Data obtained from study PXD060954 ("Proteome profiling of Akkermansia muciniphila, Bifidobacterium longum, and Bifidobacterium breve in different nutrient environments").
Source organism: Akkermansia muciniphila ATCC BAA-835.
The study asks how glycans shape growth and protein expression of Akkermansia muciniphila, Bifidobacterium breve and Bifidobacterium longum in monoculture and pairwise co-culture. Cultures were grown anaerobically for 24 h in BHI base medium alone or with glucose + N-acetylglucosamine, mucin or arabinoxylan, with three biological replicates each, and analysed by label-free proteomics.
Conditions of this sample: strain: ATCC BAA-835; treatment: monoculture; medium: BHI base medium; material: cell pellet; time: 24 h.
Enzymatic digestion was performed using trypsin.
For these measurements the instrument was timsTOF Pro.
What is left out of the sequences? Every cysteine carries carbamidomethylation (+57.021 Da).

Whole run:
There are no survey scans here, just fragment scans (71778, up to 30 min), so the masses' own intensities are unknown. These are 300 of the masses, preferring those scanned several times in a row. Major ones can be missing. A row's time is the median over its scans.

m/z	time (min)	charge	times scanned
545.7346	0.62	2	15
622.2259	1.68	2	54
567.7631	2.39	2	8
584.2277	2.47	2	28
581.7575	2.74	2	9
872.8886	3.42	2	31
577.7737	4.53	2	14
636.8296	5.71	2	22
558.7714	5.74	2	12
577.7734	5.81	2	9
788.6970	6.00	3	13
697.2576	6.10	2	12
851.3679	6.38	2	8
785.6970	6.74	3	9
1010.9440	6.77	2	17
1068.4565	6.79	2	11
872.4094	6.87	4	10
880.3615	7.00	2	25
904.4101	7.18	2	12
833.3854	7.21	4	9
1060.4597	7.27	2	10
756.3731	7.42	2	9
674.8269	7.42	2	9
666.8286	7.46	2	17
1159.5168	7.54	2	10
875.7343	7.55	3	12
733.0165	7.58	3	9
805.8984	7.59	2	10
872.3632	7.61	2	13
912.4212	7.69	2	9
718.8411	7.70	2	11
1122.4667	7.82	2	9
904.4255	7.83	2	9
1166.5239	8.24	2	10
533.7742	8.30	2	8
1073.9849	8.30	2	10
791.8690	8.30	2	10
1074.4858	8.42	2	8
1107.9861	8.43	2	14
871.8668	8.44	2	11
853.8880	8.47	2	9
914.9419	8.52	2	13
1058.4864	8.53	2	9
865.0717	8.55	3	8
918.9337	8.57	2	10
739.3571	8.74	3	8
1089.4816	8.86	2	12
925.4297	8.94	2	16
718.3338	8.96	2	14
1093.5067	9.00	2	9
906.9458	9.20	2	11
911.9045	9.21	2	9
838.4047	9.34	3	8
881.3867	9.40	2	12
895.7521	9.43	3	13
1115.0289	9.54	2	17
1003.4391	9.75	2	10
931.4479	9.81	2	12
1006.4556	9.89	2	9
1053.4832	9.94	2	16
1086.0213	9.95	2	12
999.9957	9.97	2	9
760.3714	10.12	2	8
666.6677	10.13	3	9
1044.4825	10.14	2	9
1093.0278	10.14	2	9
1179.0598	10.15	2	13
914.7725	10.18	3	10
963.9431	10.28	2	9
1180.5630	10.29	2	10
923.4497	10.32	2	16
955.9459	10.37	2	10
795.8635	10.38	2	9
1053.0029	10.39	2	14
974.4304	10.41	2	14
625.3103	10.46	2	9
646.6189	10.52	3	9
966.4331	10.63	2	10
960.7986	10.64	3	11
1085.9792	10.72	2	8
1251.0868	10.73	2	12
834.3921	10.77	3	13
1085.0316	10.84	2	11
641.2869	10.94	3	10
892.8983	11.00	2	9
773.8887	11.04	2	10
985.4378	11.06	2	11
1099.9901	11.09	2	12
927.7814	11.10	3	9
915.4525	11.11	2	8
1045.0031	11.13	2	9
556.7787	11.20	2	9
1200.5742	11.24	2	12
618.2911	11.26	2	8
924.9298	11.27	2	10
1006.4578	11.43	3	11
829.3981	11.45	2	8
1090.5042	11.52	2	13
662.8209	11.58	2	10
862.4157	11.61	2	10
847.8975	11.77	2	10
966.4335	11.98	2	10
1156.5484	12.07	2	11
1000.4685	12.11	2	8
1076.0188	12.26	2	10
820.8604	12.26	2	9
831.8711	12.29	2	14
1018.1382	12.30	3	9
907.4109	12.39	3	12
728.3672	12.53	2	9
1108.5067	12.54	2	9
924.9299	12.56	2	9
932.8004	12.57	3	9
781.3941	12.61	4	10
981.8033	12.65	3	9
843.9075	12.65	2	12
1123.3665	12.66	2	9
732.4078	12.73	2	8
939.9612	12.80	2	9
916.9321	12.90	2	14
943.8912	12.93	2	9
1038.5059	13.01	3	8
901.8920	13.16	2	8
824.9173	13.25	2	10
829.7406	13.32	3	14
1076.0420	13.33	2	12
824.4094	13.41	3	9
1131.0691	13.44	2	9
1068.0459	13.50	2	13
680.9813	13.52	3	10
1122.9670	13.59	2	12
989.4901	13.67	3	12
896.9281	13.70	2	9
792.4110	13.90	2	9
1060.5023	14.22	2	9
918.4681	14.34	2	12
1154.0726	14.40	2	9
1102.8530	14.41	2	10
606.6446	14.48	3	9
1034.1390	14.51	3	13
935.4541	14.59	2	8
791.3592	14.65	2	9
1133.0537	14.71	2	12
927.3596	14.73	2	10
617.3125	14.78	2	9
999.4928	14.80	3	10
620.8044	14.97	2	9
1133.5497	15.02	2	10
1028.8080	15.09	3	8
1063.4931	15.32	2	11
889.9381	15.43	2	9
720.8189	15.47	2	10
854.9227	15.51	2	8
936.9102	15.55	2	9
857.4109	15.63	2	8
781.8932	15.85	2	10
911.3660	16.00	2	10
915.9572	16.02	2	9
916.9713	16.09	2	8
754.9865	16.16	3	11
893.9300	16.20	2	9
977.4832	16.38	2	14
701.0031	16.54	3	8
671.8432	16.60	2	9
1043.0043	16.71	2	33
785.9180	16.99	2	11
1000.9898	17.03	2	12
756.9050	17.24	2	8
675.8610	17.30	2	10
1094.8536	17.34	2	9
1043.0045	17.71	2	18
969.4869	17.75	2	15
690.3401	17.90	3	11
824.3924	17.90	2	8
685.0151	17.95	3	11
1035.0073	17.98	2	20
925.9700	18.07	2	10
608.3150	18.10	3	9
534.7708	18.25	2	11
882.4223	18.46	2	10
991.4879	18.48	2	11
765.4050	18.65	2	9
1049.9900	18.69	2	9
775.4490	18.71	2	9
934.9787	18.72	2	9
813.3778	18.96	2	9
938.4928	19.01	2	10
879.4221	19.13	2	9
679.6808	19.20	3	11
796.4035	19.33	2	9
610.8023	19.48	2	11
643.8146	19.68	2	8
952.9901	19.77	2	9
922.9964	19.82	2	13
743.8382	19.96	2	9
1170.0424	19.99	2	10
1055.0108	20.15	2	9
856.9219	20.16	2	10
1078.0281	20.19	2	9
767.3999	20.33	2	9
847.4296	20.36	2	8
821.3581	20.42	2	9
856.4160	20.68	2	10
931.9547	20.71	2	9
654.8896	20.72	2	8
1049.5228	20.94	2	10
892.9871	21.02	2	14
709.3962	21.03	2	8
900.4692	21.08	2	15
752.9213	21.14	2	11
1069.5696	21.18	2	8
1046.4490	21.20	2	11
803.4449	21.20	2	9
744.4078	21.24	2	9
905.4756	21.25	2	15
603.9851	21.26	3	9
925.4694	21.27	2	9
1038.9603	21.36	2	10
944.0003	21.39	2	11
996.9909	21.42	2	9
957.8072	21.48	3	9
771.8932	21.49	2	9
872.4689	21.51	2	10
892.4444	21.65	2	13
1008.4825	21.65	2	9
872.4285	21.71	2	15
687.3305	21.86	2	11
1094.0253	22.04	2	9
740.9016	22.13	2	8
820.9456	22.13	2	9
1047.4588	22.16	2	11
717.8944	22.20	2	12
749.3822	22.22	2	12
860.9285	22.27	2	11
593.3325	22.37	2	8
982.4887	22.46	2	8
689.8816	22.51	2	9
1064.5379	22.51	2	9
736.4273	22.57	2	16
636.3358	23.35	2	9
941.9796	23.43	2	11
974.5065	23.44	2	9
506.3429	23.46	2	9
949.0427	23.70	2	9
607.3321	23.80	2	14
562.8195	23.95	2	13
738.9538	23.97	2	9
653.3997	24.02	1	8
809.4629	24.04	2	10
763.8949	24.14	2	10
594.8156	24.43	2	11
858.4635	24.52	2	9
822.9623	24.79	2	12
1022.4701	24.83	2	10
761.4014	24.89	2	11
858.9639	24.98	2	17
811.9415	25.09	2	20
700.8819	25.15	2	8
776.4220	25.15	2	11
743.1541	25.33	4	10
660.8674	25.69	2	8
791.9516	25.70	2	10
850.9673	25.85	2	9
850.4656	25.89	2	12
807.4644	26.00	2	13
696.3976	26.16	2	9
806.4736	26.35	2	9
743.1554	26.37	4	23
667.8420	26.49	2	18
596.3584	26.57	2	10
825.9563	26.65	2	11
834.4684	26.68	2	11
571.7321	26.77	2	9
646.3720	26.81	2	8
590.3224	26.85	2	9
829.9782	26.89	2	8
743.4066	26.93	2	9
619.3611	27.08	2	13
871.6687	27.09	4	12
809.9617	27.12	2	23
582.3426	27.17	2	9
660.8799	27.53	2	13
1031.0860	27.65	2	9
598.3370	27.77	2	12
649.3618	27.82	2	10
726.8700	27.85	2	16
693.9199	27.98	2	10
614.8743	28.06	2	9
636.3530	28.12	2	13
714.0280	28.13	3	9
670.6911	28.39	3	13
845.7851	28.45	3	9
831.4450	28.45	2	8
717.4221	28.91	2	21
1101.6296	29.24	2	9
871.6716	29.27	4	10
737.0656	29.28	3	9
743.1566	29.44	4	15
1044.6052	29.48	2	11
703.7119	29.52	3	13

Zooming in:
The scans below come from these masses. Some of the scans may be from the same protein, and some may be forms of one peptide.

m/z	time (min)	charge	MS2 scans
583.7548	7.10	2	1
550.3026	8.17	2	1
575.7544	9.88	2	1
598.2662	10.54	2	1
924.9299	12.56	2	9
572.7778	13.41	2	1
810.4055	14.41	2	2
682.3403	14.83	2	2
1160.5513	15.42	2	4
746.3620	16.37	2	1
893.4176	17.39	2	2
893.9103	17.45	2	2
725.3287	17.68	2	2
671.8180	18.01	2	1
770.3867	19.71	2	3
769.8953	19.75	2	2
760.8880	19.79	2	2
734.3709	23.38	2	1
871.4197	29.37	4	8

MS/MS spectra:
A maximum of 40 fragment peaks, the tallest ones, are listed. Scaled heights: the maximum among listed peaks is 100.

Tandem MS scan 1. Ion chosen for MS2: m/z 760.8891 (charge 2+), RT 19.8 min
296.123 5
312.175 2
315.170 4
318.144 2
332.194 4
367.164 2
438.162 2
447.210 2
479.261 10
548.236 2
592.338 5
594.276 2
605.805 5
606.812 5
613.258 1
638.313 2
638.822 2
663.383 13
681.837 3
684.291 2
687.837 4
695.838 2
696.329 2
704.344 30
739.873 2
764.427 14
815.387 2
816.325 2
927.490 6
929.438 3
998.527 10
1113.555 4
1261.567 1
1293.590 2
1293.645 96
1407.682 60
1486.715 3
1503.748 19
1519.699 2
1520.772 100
Best match: INT(-18.01)PDAYTALFNAK (90%)
Marked peaks: parent 1520.77 | y12 1293.65 | y13 1407.68 | y13 2+ 704.34 | y7 764.43 | y6 663.38 | y9 998.53 | y4 479.26 | y8 927.49 | y5 592.34 | y11 2+ 605.81 | T(-18.01)PD internal 296.12 | y3 332.19 | y3-NH3 315.17 | y10 1113.56 | b9 929.44 | y12-NH3 2+ 638.82 | y12-H2O 2+ 638.31 | PDAYT internal 548.24 | y13-NH3 2+ 695.84

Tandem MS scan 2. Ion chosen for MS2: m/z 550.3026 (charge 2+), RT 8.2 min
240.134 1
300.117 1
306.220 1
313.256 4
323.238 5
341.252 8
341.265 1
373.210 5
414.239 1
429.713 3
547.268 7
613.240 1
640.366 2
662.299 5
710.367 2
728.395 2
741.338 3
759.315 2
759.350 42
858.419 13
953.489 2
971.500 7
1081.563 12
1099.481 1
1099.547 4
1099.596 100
Best match: KLVPDSSPEK (99%)
Marked peaks: parent 1099.60 | y7 759.35 | y8 858.42 | b3 341.25 | y5 547.27 | y9 971.50 | y6 662.30 | y3 373.21 | b3-H2O 323.24 | a3 313.26 | y7-H2O 741.34 | y8 2+ 429.71 | b9 953.49 | b6 640.37 | b7-NH3 710.37 | PDS internal 300.12

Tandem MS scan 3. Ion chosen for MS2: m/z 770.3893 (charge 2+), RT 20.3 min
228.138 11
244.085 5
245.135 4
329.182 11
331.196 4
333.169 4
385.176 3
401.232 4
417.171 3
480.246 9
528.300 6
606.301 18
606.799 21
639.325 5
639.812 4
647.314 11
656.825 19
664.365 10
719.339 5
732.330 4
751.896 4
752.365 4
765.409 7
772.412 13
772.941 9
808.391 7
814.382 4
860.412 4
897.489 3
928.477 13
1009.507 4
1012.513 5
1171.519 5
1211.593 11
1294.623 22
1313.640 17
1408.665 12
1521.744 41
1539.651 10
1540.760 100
Best match: INTPDAYTALFN(+0.98)AK (80%)
Marked peaks: y12-H2O 1294.62 | y11 2+ iso1 606.80 | y12 2+ 656.83 | y11 2+ 606.30 | y8 928.48 | y13-H2O 1408.67 | y11 1211.59 | b3 329.18 | y6 664.37 | y4 480.25 | y7 765.41

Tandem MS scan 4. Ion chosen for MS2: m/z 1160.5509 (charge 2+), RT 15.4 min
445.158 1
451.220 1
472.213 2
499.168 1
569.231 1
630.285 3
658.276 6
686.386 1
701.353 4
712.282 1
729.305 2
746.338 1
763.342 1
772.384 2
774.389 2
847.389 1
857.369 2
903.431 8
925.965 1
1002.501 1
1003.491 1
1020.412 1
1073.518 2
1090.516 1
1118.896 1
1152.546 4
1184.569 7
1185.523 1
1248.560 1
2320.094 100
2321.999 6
Best match: AADSGNAAAQYQVAVMASQGAGGPK (90%)
Marked peaks: parent 2320.09 | y10 903.43 | b8 658.28 | y8 701.35 | y9 772.38 | b9 729.31 | b10 857.37 | y12 1073.52 | b6-NH3 499.17 | b9-NH3 712.28 | y11 1002.50 | b7-H2O 569.23

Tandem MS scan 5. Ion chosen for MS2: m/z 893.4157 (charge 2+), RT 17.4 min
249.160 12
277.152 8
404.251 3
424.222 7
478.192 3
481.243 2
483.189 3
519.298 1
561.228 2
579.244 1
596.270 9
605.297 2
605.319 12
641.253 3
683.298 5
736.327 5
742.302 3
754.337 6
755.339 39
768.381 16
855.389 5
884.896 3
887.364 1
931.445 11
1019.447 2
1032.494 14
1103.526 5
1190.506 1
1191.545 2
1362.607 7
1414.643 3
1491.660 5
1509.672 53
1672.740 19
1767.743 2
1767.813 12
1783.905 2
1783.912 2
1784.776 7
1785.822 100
Best match: IYFGDSATYYSNSGLK (99%)
Marked peaks: parent 1785.82 | y14 1509.67 | y14 2+ 755.34 | y15 1672.74 | y7 768.38 | y9 1032.49 | a2 249.16 | y6 605.32 | y8 931.45 | b5 596.27 | b2 277.15 | b3 424.22 | y13 1362.61 | b7 754.34 | y14-H2O 1491.66 | b7-H2O 736.33 | b8 855.39 | b6 683.30 | y10 1103.53 | y4 404.25 | parent-NH3 2+ 884.90 | b4 481.24

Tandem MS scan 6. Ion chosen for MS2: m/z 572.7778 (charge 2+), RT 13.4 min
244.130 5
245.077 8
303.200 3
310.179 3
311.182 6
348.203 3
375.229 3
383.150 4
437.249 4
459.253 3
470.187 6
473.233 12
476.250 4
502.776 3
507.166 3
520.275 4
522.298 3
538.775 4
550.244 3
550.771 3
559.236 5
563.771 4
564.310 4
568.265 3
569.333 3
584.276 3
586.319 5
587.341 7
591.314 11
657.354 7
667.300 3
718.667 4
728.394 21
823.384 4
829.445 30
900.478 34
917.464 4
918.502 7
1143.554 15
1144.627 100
Best match: DEATAALYYK (99%)
Marked peaks: y8 900.48 | y7 829.45 | y6 728.39 | y3 473.23 | b2 245.08 | y5 657.35 | b5-H2O 470.19 | y4 586.32 | ATA internal 244.13 | b6 559.24 | parent-H2O 2+ 563.77 | y2 310.18

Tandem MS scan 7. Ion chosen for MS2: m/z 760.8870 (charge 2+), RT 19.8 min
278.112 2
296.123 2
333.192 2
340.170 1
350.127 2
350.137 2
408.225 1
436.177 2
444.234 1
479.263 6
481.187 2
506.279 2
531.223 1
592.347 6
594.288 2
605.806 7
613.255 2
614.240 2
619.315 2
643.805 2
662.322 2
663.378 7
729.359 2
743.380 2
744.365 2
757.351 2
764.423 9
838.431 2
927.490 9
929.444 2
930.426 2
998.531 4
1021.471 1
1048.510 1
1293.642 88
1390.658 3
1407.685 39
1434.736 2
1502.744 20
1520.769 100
The same precursor as scan 1 and at about the same time. Recurring here: scan 1's y5, y6, y7, y8, y9, y11 2+, y12 and y13.
Best match: INT(-18.01)PDAYTALFNAK (90%)
Marked peaks: parent 1520.77 | y12 1293.64 | y13 1407.69 | y8 927.49 | y7 764.42 | y11 2+ 605.81 | y6 663.38 | y4 479.26 | y5 592.35 | y9 998.53 | y13-NH3 1390.66 | DAY internal 350.14 | b6 594.29 | T(-18.01)PD internal 296.12 | T(-18.01)PD-H2O internal 278.11 | b7 757.35 | b9 929.44 | a7 729.36 | b4 408.23

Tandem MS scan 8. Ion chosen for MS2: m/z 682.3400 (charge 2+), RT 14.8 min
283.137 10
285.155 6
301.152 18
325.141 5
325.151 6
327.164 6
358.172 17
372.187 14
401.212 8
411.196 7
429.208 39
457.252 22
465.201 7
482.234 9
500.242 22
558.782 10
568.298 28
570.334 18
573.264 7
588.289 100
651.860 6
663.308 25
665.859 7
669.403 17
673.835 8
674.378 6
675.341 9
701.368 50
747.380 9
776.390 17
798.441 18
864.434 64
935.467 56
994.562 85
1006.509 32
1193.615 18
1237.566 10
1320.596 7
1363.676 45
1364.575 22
Best match: ASAQAAYLPAMNR (90%)
Marked peaks: y5 588.29 | y7 864.43 | y8 935.47 | y6 701.37 | parent 1363.68 | b5 429.21 | y9 1006.51 | b7 663.31 | b6 500.24 | b4 358.17 | b8 776.39 | b6-H2O 482.23 | parent-NH3 2+ 673.84 | a5 401.21 | b5-H2O 411.20

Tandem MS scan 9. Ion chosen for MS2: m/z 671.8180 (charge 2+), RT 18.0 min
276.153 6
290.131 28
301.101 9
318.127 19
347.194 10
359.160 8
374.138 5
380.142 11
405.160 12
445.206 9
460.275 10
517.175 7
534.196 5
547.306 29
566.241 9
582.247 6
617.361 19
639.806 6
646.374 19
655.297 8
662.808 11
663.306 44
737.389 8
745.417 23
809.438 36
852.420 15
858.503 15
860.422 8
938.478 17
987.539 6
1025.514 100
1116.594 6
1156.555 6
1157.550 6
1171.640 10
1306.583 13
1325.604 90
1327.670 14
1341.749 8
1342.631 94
Best match: WMSEYVSLAEK (99%)
Marked peaks: y9 1025.51 | parent 1342.63 | parent-NH3 2+ 663.31 | y7 809.44 | y5 547.31 | a2 290.13 | y6 646.37 | b2 318.13 | y8 938.48 | b3 405.16 | parent-H2O 2+ 662.81 | SEY internal 380.14 | y4 460.28 | y3 347.19 | y10 iso1 1157.55 | y10 1156.56 | y2 276.15 | b4 534.20

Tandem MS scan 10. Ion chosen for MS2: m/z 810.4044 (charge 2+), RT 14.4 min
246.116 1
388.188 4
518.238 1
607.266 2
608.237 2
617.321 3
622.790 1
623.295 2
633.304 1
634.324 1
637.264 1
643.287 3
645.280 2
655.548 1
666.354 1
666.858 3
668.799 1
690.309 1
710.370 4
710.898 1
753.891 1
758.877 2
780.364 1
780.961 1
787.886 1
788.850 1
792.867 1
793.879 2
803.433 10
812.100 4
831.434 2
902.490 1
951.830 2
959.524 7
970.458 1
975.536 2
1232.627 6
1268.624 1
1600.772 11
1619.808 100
Best match: NSSVSWGVGLNTDRK (90%)
Marked peaks: parent 1619.81 | y7 803.43 | y9 959.52 | y11 1232.63 | b4 388.19 | b6-H2O 643.29 | y12 2+ 666.35 | b10-NH3 970.46 | y8 902.49

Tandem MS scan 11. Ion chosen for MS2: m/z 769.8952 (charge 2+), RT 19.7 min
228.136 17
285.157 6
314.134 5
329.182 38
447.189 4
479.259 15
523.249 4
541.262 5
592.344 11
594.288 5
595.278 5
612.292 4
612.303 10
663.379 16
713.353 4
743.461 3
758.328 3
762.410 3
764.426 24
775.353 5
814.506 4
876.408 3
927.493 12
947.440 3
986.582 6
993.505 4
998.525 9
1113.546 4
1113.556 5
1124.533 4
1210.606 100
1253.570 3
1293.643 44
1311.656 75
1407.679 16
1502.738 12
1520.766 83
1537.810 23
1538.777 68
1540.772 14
Compared with scan 1, this peptide measures about 18.01 Da heavier. The peaks in common include scan 1's y4, y5, y6, y7, y8, y9 and y10. Moved by the same mass, divided by the ion's charge: scan 1's b9 to 947.44, y12 to 1311.66, y13 2+ to 713.35.
Best match: INTPDAYTALFNAK (99%)
Marked peaks: y11 1210.61 | y12 1311.66 | parent 1538.78 | y12-H2O 1293.64 | b3 329.18 | y7 764.43 | b2 228.14 | y6 663.38 | y13-H2O 1407.68 | y4 479.26 | y8 927.49 | y5 592.34 | b6 612.30 | y9 998.53 | y10 1113.56 | b6-NH3 595.28 | b7 775.35 | b6-H2O 594.29 | TPD internal 314.13 | b5 541.26 | PDAY internal 447.19 | y13 2+ 713.35 | b5-H2O 523.25 | b7-NH3 758.33 | b8 876.41 | b9 947.44

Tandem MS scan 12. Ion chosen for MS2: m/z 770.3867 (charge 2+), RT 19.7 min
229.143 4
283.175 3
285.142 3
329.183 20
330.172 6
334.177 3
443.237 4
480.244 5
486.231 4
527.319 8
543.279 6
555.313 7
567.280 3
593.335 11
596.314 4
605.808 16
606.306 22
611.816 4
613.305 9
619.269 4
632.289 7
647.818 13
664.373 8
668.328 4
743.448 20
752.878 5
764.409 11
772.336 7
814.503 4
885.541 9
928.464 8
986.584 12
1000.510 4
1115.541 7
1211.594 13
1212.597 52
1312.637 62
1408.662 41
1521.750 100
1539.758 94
Best match: INTPDAYTALFN(+0.98)AK (40%)
Marked peaks: y12 1312.64 | y13-H2O 1408.66 | y11 2+ 606.31 | b3 329.18 | y12-H2O 2+ 647.82 | y11 1211.59 | y5 593.34 | y6 664.37 | y8 928.46 | y4 480.24 | PDAYTA internal 619.27

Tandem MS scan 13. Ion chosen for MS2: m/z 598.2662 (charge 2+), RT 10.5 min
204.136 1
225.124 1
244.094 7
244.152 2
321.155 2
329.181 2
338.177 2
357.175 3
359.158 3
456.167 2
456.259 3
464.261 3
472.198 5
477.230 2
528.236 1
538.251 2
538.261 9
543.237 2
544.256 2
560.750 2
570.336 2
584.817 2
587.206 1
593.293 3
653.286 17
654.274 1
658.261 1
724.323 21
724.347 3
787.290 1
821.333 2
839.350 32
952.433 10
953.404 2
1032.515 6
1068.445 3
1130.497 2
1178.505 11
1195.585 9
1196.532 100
Best match: GGELDADEAYR (99%)
Marked peaks: y7 839.35 | y6 724.32 | y5 653.29 | y8 952.43 | y4 538.26 | b3 244.09 | b5 472.20 | b4 357.18 | y7-H2O 821.33 | a4 329.18 | y2-NH3 321.16 | b6 543.24 | y10-H2O 2+ 560.75 | y2 338.18 | b7 658.26

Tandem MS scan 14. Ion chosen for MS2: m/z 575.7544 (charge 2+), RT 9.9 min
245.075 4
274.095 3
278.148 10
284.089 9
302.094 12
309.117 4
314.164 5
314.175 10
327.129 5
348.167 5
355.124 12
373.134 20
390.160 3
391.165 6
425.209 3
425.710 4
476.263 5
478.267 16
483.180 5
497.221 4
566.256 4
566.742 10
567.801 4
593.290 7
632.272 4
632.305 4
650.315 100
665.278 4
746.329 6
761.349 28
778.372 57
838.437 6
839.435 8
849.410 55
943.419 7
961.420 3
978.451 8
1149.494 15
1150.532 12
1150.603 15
Best match: GDEAQGDSLMK (99%)
Marked peaks: y6 650.32 | y7 778.37 | y8 849.41 | y7-NH3 761.35 | b4 373.13 | y4 478.27 | b3 302.09 | b4-H2O 355.12 | b3-H2O 284.09 | y9 978.45 | y5 593.29 | b5-H2O 483.18 | DE internal 245.08 | y6-H2O 632.31 | y8 2+ 425.21 | y9-NH3 961.42

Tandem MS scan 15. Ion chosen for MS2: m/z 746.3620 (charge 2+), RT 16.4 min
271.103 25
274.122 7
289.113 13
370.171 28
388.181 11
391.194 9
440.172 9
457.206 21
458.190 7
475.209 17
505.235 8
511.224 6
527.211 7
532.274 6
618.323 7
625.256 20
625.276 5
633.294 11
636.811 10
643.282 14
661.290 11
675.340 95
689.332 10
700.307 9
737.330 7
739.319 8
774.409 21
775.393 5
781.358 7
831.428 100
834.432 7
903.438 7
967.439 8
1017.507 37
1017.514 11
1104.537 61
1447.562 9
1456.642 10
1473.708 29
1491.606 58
Relative to scan 10, the neutral mass is about 128.08 Da lighter. Shared peaks include that scan's b4. Shifted by that mass: scan 10's y7 to 675.34 (y6 here), y8 to 774.41 (y7 here), y9 to 831.43 (y8 here), y11 to 1104.54 (y10 here).
Best match: NSSVSWGVGLNTDR (99%)
Marked peaks: y8 831.43 | y6 675.34 | y10 1104.54 | b4-H2O 370.17 | b3-H2O 271.10 | b5-H2O 457.21 | y7 774.41 | b5 475.21 | b6-H2O 643.28 | b3 289.11 | b4 388.18 | a6 633.29 | b6 661.29 | y9 1017.51 | y13 2+ 689.33 | y12-H2O 2+ 636.81 | y3 391.19 | b7-H2O 700.31 | y4 505.24 | y5 618.32 | b5-NH3 458.19

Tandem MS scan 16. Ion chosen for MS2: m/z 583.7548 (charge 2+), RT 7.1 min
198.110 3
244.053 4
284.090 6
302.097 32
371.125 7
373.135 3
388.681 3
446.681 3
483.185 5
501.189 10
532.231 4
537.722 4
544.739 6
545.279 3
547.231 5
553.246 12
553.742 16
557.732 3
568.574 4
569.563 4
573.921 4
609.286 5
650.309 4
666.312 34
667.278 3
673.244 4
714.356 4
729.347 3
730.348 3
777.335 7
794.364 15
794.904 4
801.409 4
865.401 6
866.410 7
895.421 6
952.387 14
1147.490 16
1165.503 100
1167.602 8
Relative to scan 14, this peptide measures about 16.00 Da heavier. Recurring here: that scan's b3 and b4. Shifted by that mass: scan 14's y5 to 609.29, y6 to 666.31, y7 to 794.36, y8 to 865.40.
Best match: GDEAQGDSLM(+15.99)K (99%)
Marked peaks: y6 666.31 | b3 302.10 | y7 794.36 | b5 501.19 | y7-NH3 777.34 | y8 865.40 | b3-H2O 284.09 | b5-H2O 483.19 | y5 609.29 | b7 673.24 | y8-CH4SO 801.41 | y7-H2O 2+ 388.68 | b4 373.14

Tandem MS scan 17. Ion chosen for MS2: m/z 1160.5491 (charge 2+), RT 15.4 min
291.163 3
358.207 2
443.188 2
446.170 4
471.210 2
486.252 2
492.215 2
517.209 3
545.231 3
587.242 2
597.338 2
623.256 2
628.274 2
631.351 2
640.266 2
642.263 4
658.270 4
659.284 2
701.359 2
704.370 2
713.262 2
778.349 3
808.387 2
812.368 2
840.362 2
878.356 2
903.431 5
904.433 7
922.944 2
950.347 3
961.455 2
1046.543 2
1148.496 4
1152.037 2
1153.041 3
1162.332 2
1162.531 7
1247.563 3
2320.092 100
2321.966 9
The same precursor as scan 4 and at about the same time. Shared peaks include that scan's b8, y8 and y10.
Best match: AADSGNAAAQYQVAVMASQGAGGPK (90%)
Marked peaks: parent 2320.09 | y10 903.43 | b8 658.27 | b12 1148.50 | b13 1247.56 | b7 587.24 | b8-H2O 640.27 | y8 701.36 | parent-NH3 2+ 1152.04 | y4 358.21

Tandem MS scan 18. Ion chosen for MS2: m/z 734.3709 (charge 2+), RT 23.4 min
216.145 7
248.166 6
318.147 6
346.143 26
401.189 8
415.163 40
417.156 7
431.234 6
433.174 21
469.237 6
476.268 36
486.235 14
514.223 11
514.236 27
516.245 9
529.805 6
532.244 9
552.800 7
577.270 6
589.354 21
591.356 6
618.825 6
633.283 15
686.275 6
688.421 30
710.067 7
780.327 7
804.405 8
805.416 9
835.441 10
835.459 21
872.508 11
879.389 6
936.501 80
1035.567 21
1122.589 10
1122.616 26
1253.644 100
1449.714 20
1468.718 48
Best match: DVMSVTM(+15.99)VLDLTK (99%)
Marked peaks: y11 1253.64 | y8 936.50 | b4-H2O 415.16 | y4 476.27 | y6 688.42 | b5-H2O 514.24 | y10 1122.62 | b3 346.14 | y9 1035.57 | y5 589.35 | y7 835.46 | b4 433.17 | b6 633.28 | y8-CH4SO 872.51 | b5 532.24 | b7 780.33 | y10-H2O 2+ 552.80 | a3 318.15 | y11-NH3 2+ 618.83 | b8 879.39

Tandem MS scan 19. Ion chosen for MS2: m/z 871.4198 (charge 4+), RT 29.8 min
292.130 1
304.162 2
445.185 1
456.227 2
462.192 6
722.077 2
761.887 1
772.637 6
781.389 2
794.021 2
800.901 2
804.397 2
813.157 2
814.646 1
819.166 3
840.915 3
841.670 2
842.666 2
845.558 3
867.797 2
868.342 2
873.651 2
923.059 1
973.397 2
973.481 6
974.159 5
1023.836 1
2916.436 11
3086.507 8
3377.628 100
Best match: unassigned

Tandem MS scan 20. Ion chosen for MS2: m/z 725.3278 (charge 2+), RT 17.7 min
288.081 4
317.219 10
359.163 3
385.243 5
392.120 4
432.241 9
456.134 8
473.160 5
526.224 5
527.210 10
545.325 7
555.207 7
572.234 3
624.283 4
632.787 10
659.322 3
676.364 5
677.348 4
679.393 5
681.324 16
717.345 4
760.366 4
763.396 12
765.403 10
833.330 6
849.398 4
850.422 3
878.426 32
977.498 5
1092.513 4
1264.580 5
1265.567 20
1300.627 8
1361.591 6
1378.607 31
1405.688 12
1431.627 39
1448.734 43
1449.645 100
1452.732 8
Best match: ANN(+0.98)GDVDSMLDLGK (95%)
Marked peaks: parent 1449.65 | y8 878.43 | y13 1378.61 | y7 763.40 | y3 317.22 | y12 2+ 632.79 | y4 432.24 | b5-NH3 456.13 | y5 545.33 | b6-NH3 555.21 | y13-NH3 1361.59 | y12 1264.58 | b5 473.16 | y6 676.36 | y9 977.50 | N(+0.98)GD internal 288.08 | y10 1092.51 | y12-NH3 2+ 624.28 | b6 572.23

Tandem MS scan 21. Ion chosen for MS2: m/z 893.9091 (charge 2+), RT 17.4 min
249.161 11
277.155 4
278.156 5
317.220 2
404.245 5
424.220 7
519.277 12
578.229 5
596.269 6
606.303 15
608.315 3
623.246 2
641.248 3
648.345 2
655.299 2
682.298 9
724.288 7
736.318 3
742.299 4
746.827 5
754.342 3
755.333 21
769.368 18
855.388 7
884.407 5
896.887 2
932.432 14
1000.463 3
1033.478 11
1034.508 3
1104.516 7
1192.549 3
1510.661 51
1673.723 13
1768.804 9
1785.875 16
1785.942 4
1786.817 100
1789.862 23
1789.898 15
Compared with scan 5, this peptide measures about 0.99 Da heavier. Shared peaks include scan 5's b2, b3, b5, b7, b8 and y4. Shifted by that mass: scan 5's y6 to 606.30, y7 to 769.37, y8 to 932.43, y9 to 1033.48, y10 to 1104.52.
Best match: IYFGDSATYYSN(+0.98)SGLK (99%)
Marked peaks: parent 1786.82 | y14 1510.66 | y7 769.37 | y6 606.30 | y8 932.43 | y15 1673.72 | y5 519.28 | y9 1033.48 | a2 249.16 | y13 2+ 682.30 | y10 1104.52 | b8 855.39 | b3 424.22 | b5 596.27 | y14-H2O 2+ 746.83 | y4 404.25 | b2 277.16 | b7-H2O 736.32 | b7 754.34 | y3 317.22

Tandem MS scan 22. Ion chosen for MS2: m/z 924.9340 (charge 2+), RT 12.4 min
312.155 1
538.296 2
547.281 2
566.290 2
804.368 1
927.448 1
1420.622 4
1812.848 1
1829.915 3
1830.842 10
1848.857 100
Best match: ELSVHYDVEGNAAETSK (60%)
Marked peaks: parent 1848.86 | y13 1420.62 | b5 566.29 | a5 538.30 | b3-H2O 312.16

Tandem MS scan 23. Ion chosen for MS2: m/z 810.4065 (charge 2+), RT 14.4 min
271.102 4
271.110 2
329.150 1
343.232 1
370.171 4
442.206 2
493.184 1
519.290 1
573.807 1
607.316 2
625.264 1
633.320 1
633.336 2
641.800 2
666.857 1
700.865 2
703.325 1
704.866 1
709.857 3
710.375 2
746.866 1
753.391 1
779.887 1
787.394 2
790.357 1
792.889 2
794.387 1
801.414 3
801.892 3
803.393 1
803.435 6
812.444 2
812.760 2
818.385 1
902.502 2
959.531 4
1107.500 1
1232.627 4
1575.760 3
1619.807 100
The same precursor as scan 10 and at about the same time. Recurring here: scan 10's y7, y8, y9 and y11.
Best match: NSSVSWGVGLNTDRK (99%)
Marked peaks: y7 803.44 | y11 1232.63 | b4-H2O 370.17 | y9 959.53 | b3-H2O 271.10 | parent-H2O 2+ 801.41 | parent-NH3 2+ 801.89 | y5 633.34 | y8 902.50 | y13-H2O 2+ 700.87 | y4 519.29 | y14 2+ 753.39

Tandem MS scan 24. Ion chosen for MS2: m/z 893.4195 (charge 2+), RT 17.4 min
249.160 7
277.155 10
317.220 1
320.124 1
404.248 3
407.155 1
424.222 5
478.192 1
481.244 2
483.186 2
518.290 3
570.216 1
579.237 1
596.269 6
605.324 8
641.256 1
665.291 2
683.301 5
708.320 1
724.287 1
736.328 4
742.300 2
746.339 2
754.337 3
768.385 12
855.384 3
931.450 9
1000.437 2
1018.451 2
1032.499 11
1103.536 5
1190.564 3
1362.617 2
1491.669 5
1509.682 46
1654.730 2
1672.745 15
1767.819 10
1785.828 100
The same precursor as scan 5 and at about the same time. Shared peaks include scan 5's y6, y7, y8, y9, y10, y13, y14 and y15.
Best match: IYFGDSATYYSNSGLK (99%)
Marked peaks: parent 1785.83 | y14 1509.68 | y15 1672.75 | y7 768.39 | y9 1032.50 | b2 277.16 | y8 931.45 | y6 605.32 | a2 249.16 | b5 596.27 | b3 424.22 | y10 1103.54 | y14-H2O 1491.67 | b6 683.30 | b7-H2O 736.33 | b8 855.38 | y5 518.29 | b7 754.34 | y11 1190.56 | y4 404.25 | y13 1362.62 | YFGD internal 483.19 | b9 1018.45 | b4 481.24 | y14-H2O 2+ 746.34 | y15-H2O 1654.73 | b6-H2O 665.29 | b9-H2O 1000.44 | y3 317.22 | FGDS internal 407.16 | FGD internal 320.12

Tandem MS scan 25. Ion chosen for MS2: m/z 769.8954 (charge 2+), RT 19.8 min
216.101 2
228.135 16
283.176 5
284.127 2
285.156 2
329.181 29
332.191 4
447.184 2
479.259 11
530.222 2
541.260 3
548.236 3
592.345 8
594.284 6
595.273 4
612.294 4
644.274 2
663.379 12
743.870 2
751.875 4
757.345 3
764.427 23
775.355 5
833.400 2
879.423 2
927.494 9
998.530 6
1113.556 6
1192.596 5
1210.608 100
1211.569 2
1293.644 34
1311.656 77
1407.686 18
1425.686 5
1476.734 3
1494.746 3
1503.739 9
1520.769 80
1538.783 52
The same precursor as scan 11 and at about the same time. Recurring here: that scan's y5, y6, y7, y8, y9, y10, y11 and y12.
Best match: INTPDAYTALFNAK (99%)
Marked peaks: y11 1210.61 | y12 1311.66 | parent 1538.78 | y12-H2O 1293.64 | b3 329.18 | y7 764.43 | y13-H2O 1407.69 | b2 228.14 | y6 663.38 | y4 479.26 | y8 927.49 | y5 592.35 | y9 998.53 | b6-H2O 594.28 | y10 1113.56 | y13 1425.69 | b7 775.36 | y11-H2O 1192.60 | b6 612.29 | y3 332.19 | b6-NH3 595.27 | PDAYT internal 548.24 | b5 541.26 | b7-H2O 757.35 | PDAY internal 447.18

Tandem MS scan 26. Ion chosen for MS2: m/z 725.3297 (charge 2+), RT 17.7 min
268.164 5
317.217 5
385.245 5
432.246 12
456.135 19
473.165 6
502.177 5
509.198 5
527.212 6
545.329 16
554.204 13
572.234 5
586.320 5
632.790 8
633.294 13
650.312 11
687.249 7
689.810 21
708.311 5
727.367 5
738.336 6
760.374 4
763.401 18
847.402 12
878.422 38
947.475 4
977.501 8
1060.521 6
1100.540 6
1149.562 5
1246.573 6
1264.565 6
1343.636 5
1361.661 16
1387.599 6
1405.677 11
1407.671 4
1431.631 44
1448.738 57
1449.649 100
Same precursor as scan 20 and at about the same time. Shared peaks include that scan's y3, y4, y5, y7, y8, y9, y12 and y12 2+.
Best match: ANN(+0.98)GDVDSMLDLGK (98%)
Marked peaks: parent 1449.65 | y8 878.42 | y13 2+ 689.81 | b5-NH3 456.14 | y7 763.40 | y5 545.33 | y4 432.25 | y9 977.50 | y12 2+ 632.79 | b7 687.25 | y12 1264.57 | b5 473.17 | y12-H2O 1246.57 | y11 1149.56 | b6 572.23 | y3 317.22

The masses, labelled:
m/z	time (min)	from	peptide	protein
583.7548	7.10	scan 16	GDEAQGDSLM(+15.99)K	Sel1 domain protein repeat-containing protein (B2UMD5)
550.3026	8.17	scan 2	KLVPDSSPEK	Sel1 domain protein repeat-containing protein (B2UMD5)
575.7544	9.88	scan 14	GDEAQGDSLMK	Sel1 domain protein repeat-containing protein (B2UMD5)
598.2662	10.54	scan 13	GGELDADEAYR	Sel1 domain protein repeat-containing protein (B2UMD5)
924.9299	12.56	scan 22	ELSVHYDVEGNAAETSK (uncertain)	Sel1 domain protein repeat-containing protein (B2UMD5), if the peptide is right
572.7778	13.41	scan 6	DEATAALYYK	Sel1 domain protein repeat-containing protein (B2UMD5)
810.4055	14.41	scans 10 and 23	NSSVSWGVGLNTDRK	PEP-CTERM protein-sorting domain-containing protein (B2UQT4)
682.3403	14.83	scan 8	ASAQAAYLPAMNR	Sel1 domain protein repeat-containing protein (B2UMD5)
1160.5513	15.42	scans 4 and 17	AADSGNAAAQYQVAVMASQGAGGPK	Sel1 domain protein repeat-containing protein (B2UMD5)
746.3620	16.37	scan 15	NSSVSWGVGLNTDR	PEP-CTERM protein-sorting domain-containing protein (B2UQT4)
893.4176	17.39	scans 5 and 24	IYFGDSATYYSNSGLK	PEP-CTERM protein-sorting domain-containing protein (B2UQT4)
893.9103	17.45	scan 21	IYFGDSATYYSN(+0.98)SGLK	PEP-CTERM protein-sorting domain-containing protein (B2UQT4)
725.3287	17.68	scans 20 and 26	ANN(+0.98)GDVDSMLDLGK	Sel1 domain protein repeat-containing protein (B2UMD5)
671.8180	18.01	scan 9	WMSEYVSLAEK	Sel1 domain protein repeat-containing protein (B2UMD5)
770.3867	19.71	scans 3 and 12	INTPDAYTALFN(+0.98)AK (uncertain)	PEP-CTERM protein-sorting domain-containing protein (B2UQT4), if the peptide is right
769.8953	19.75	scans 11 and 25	INTPDAYTALFNAK	PEP-CTERM protein-sorting domain-containing protein (B2UQT4)
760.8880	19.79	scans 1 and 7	INT(-18.01)PDAYTALFNAK	PEP-CTERM protein-sorting domain-containing protein (B2UQT4)
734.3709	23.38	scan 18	DVMSVTM(+15.99)VLDLTK	PEP-CTERM protein-sorting domain-containing protein (B2UQT4)
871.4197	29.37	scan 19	not assigned	-

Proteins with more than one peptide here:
- Scans 1, 5, 7, 10, 11, 15, 18, 21, 23, 24 and 25: 5 peptides of PEP-CTERM protein-sorting domain-containing protein (Amuc_0990, B2UQT4). These scans cover residues 74-115 and 153-168 of its 235 residues. Scans 3 and 12 may belong here too.
- Scans 2, 4, 6, 8, 9, 13, 14, 16, 17, 20 and 26: 8 peptides of Sel1 domain protein repeat-containing protein (Amuc_0241, B2UMD5). These scans cover residues 83-93, 95-108, 131-165, 193-202, 339-349 and 375-398 of its 480 residues. Scan 22 may belong here too.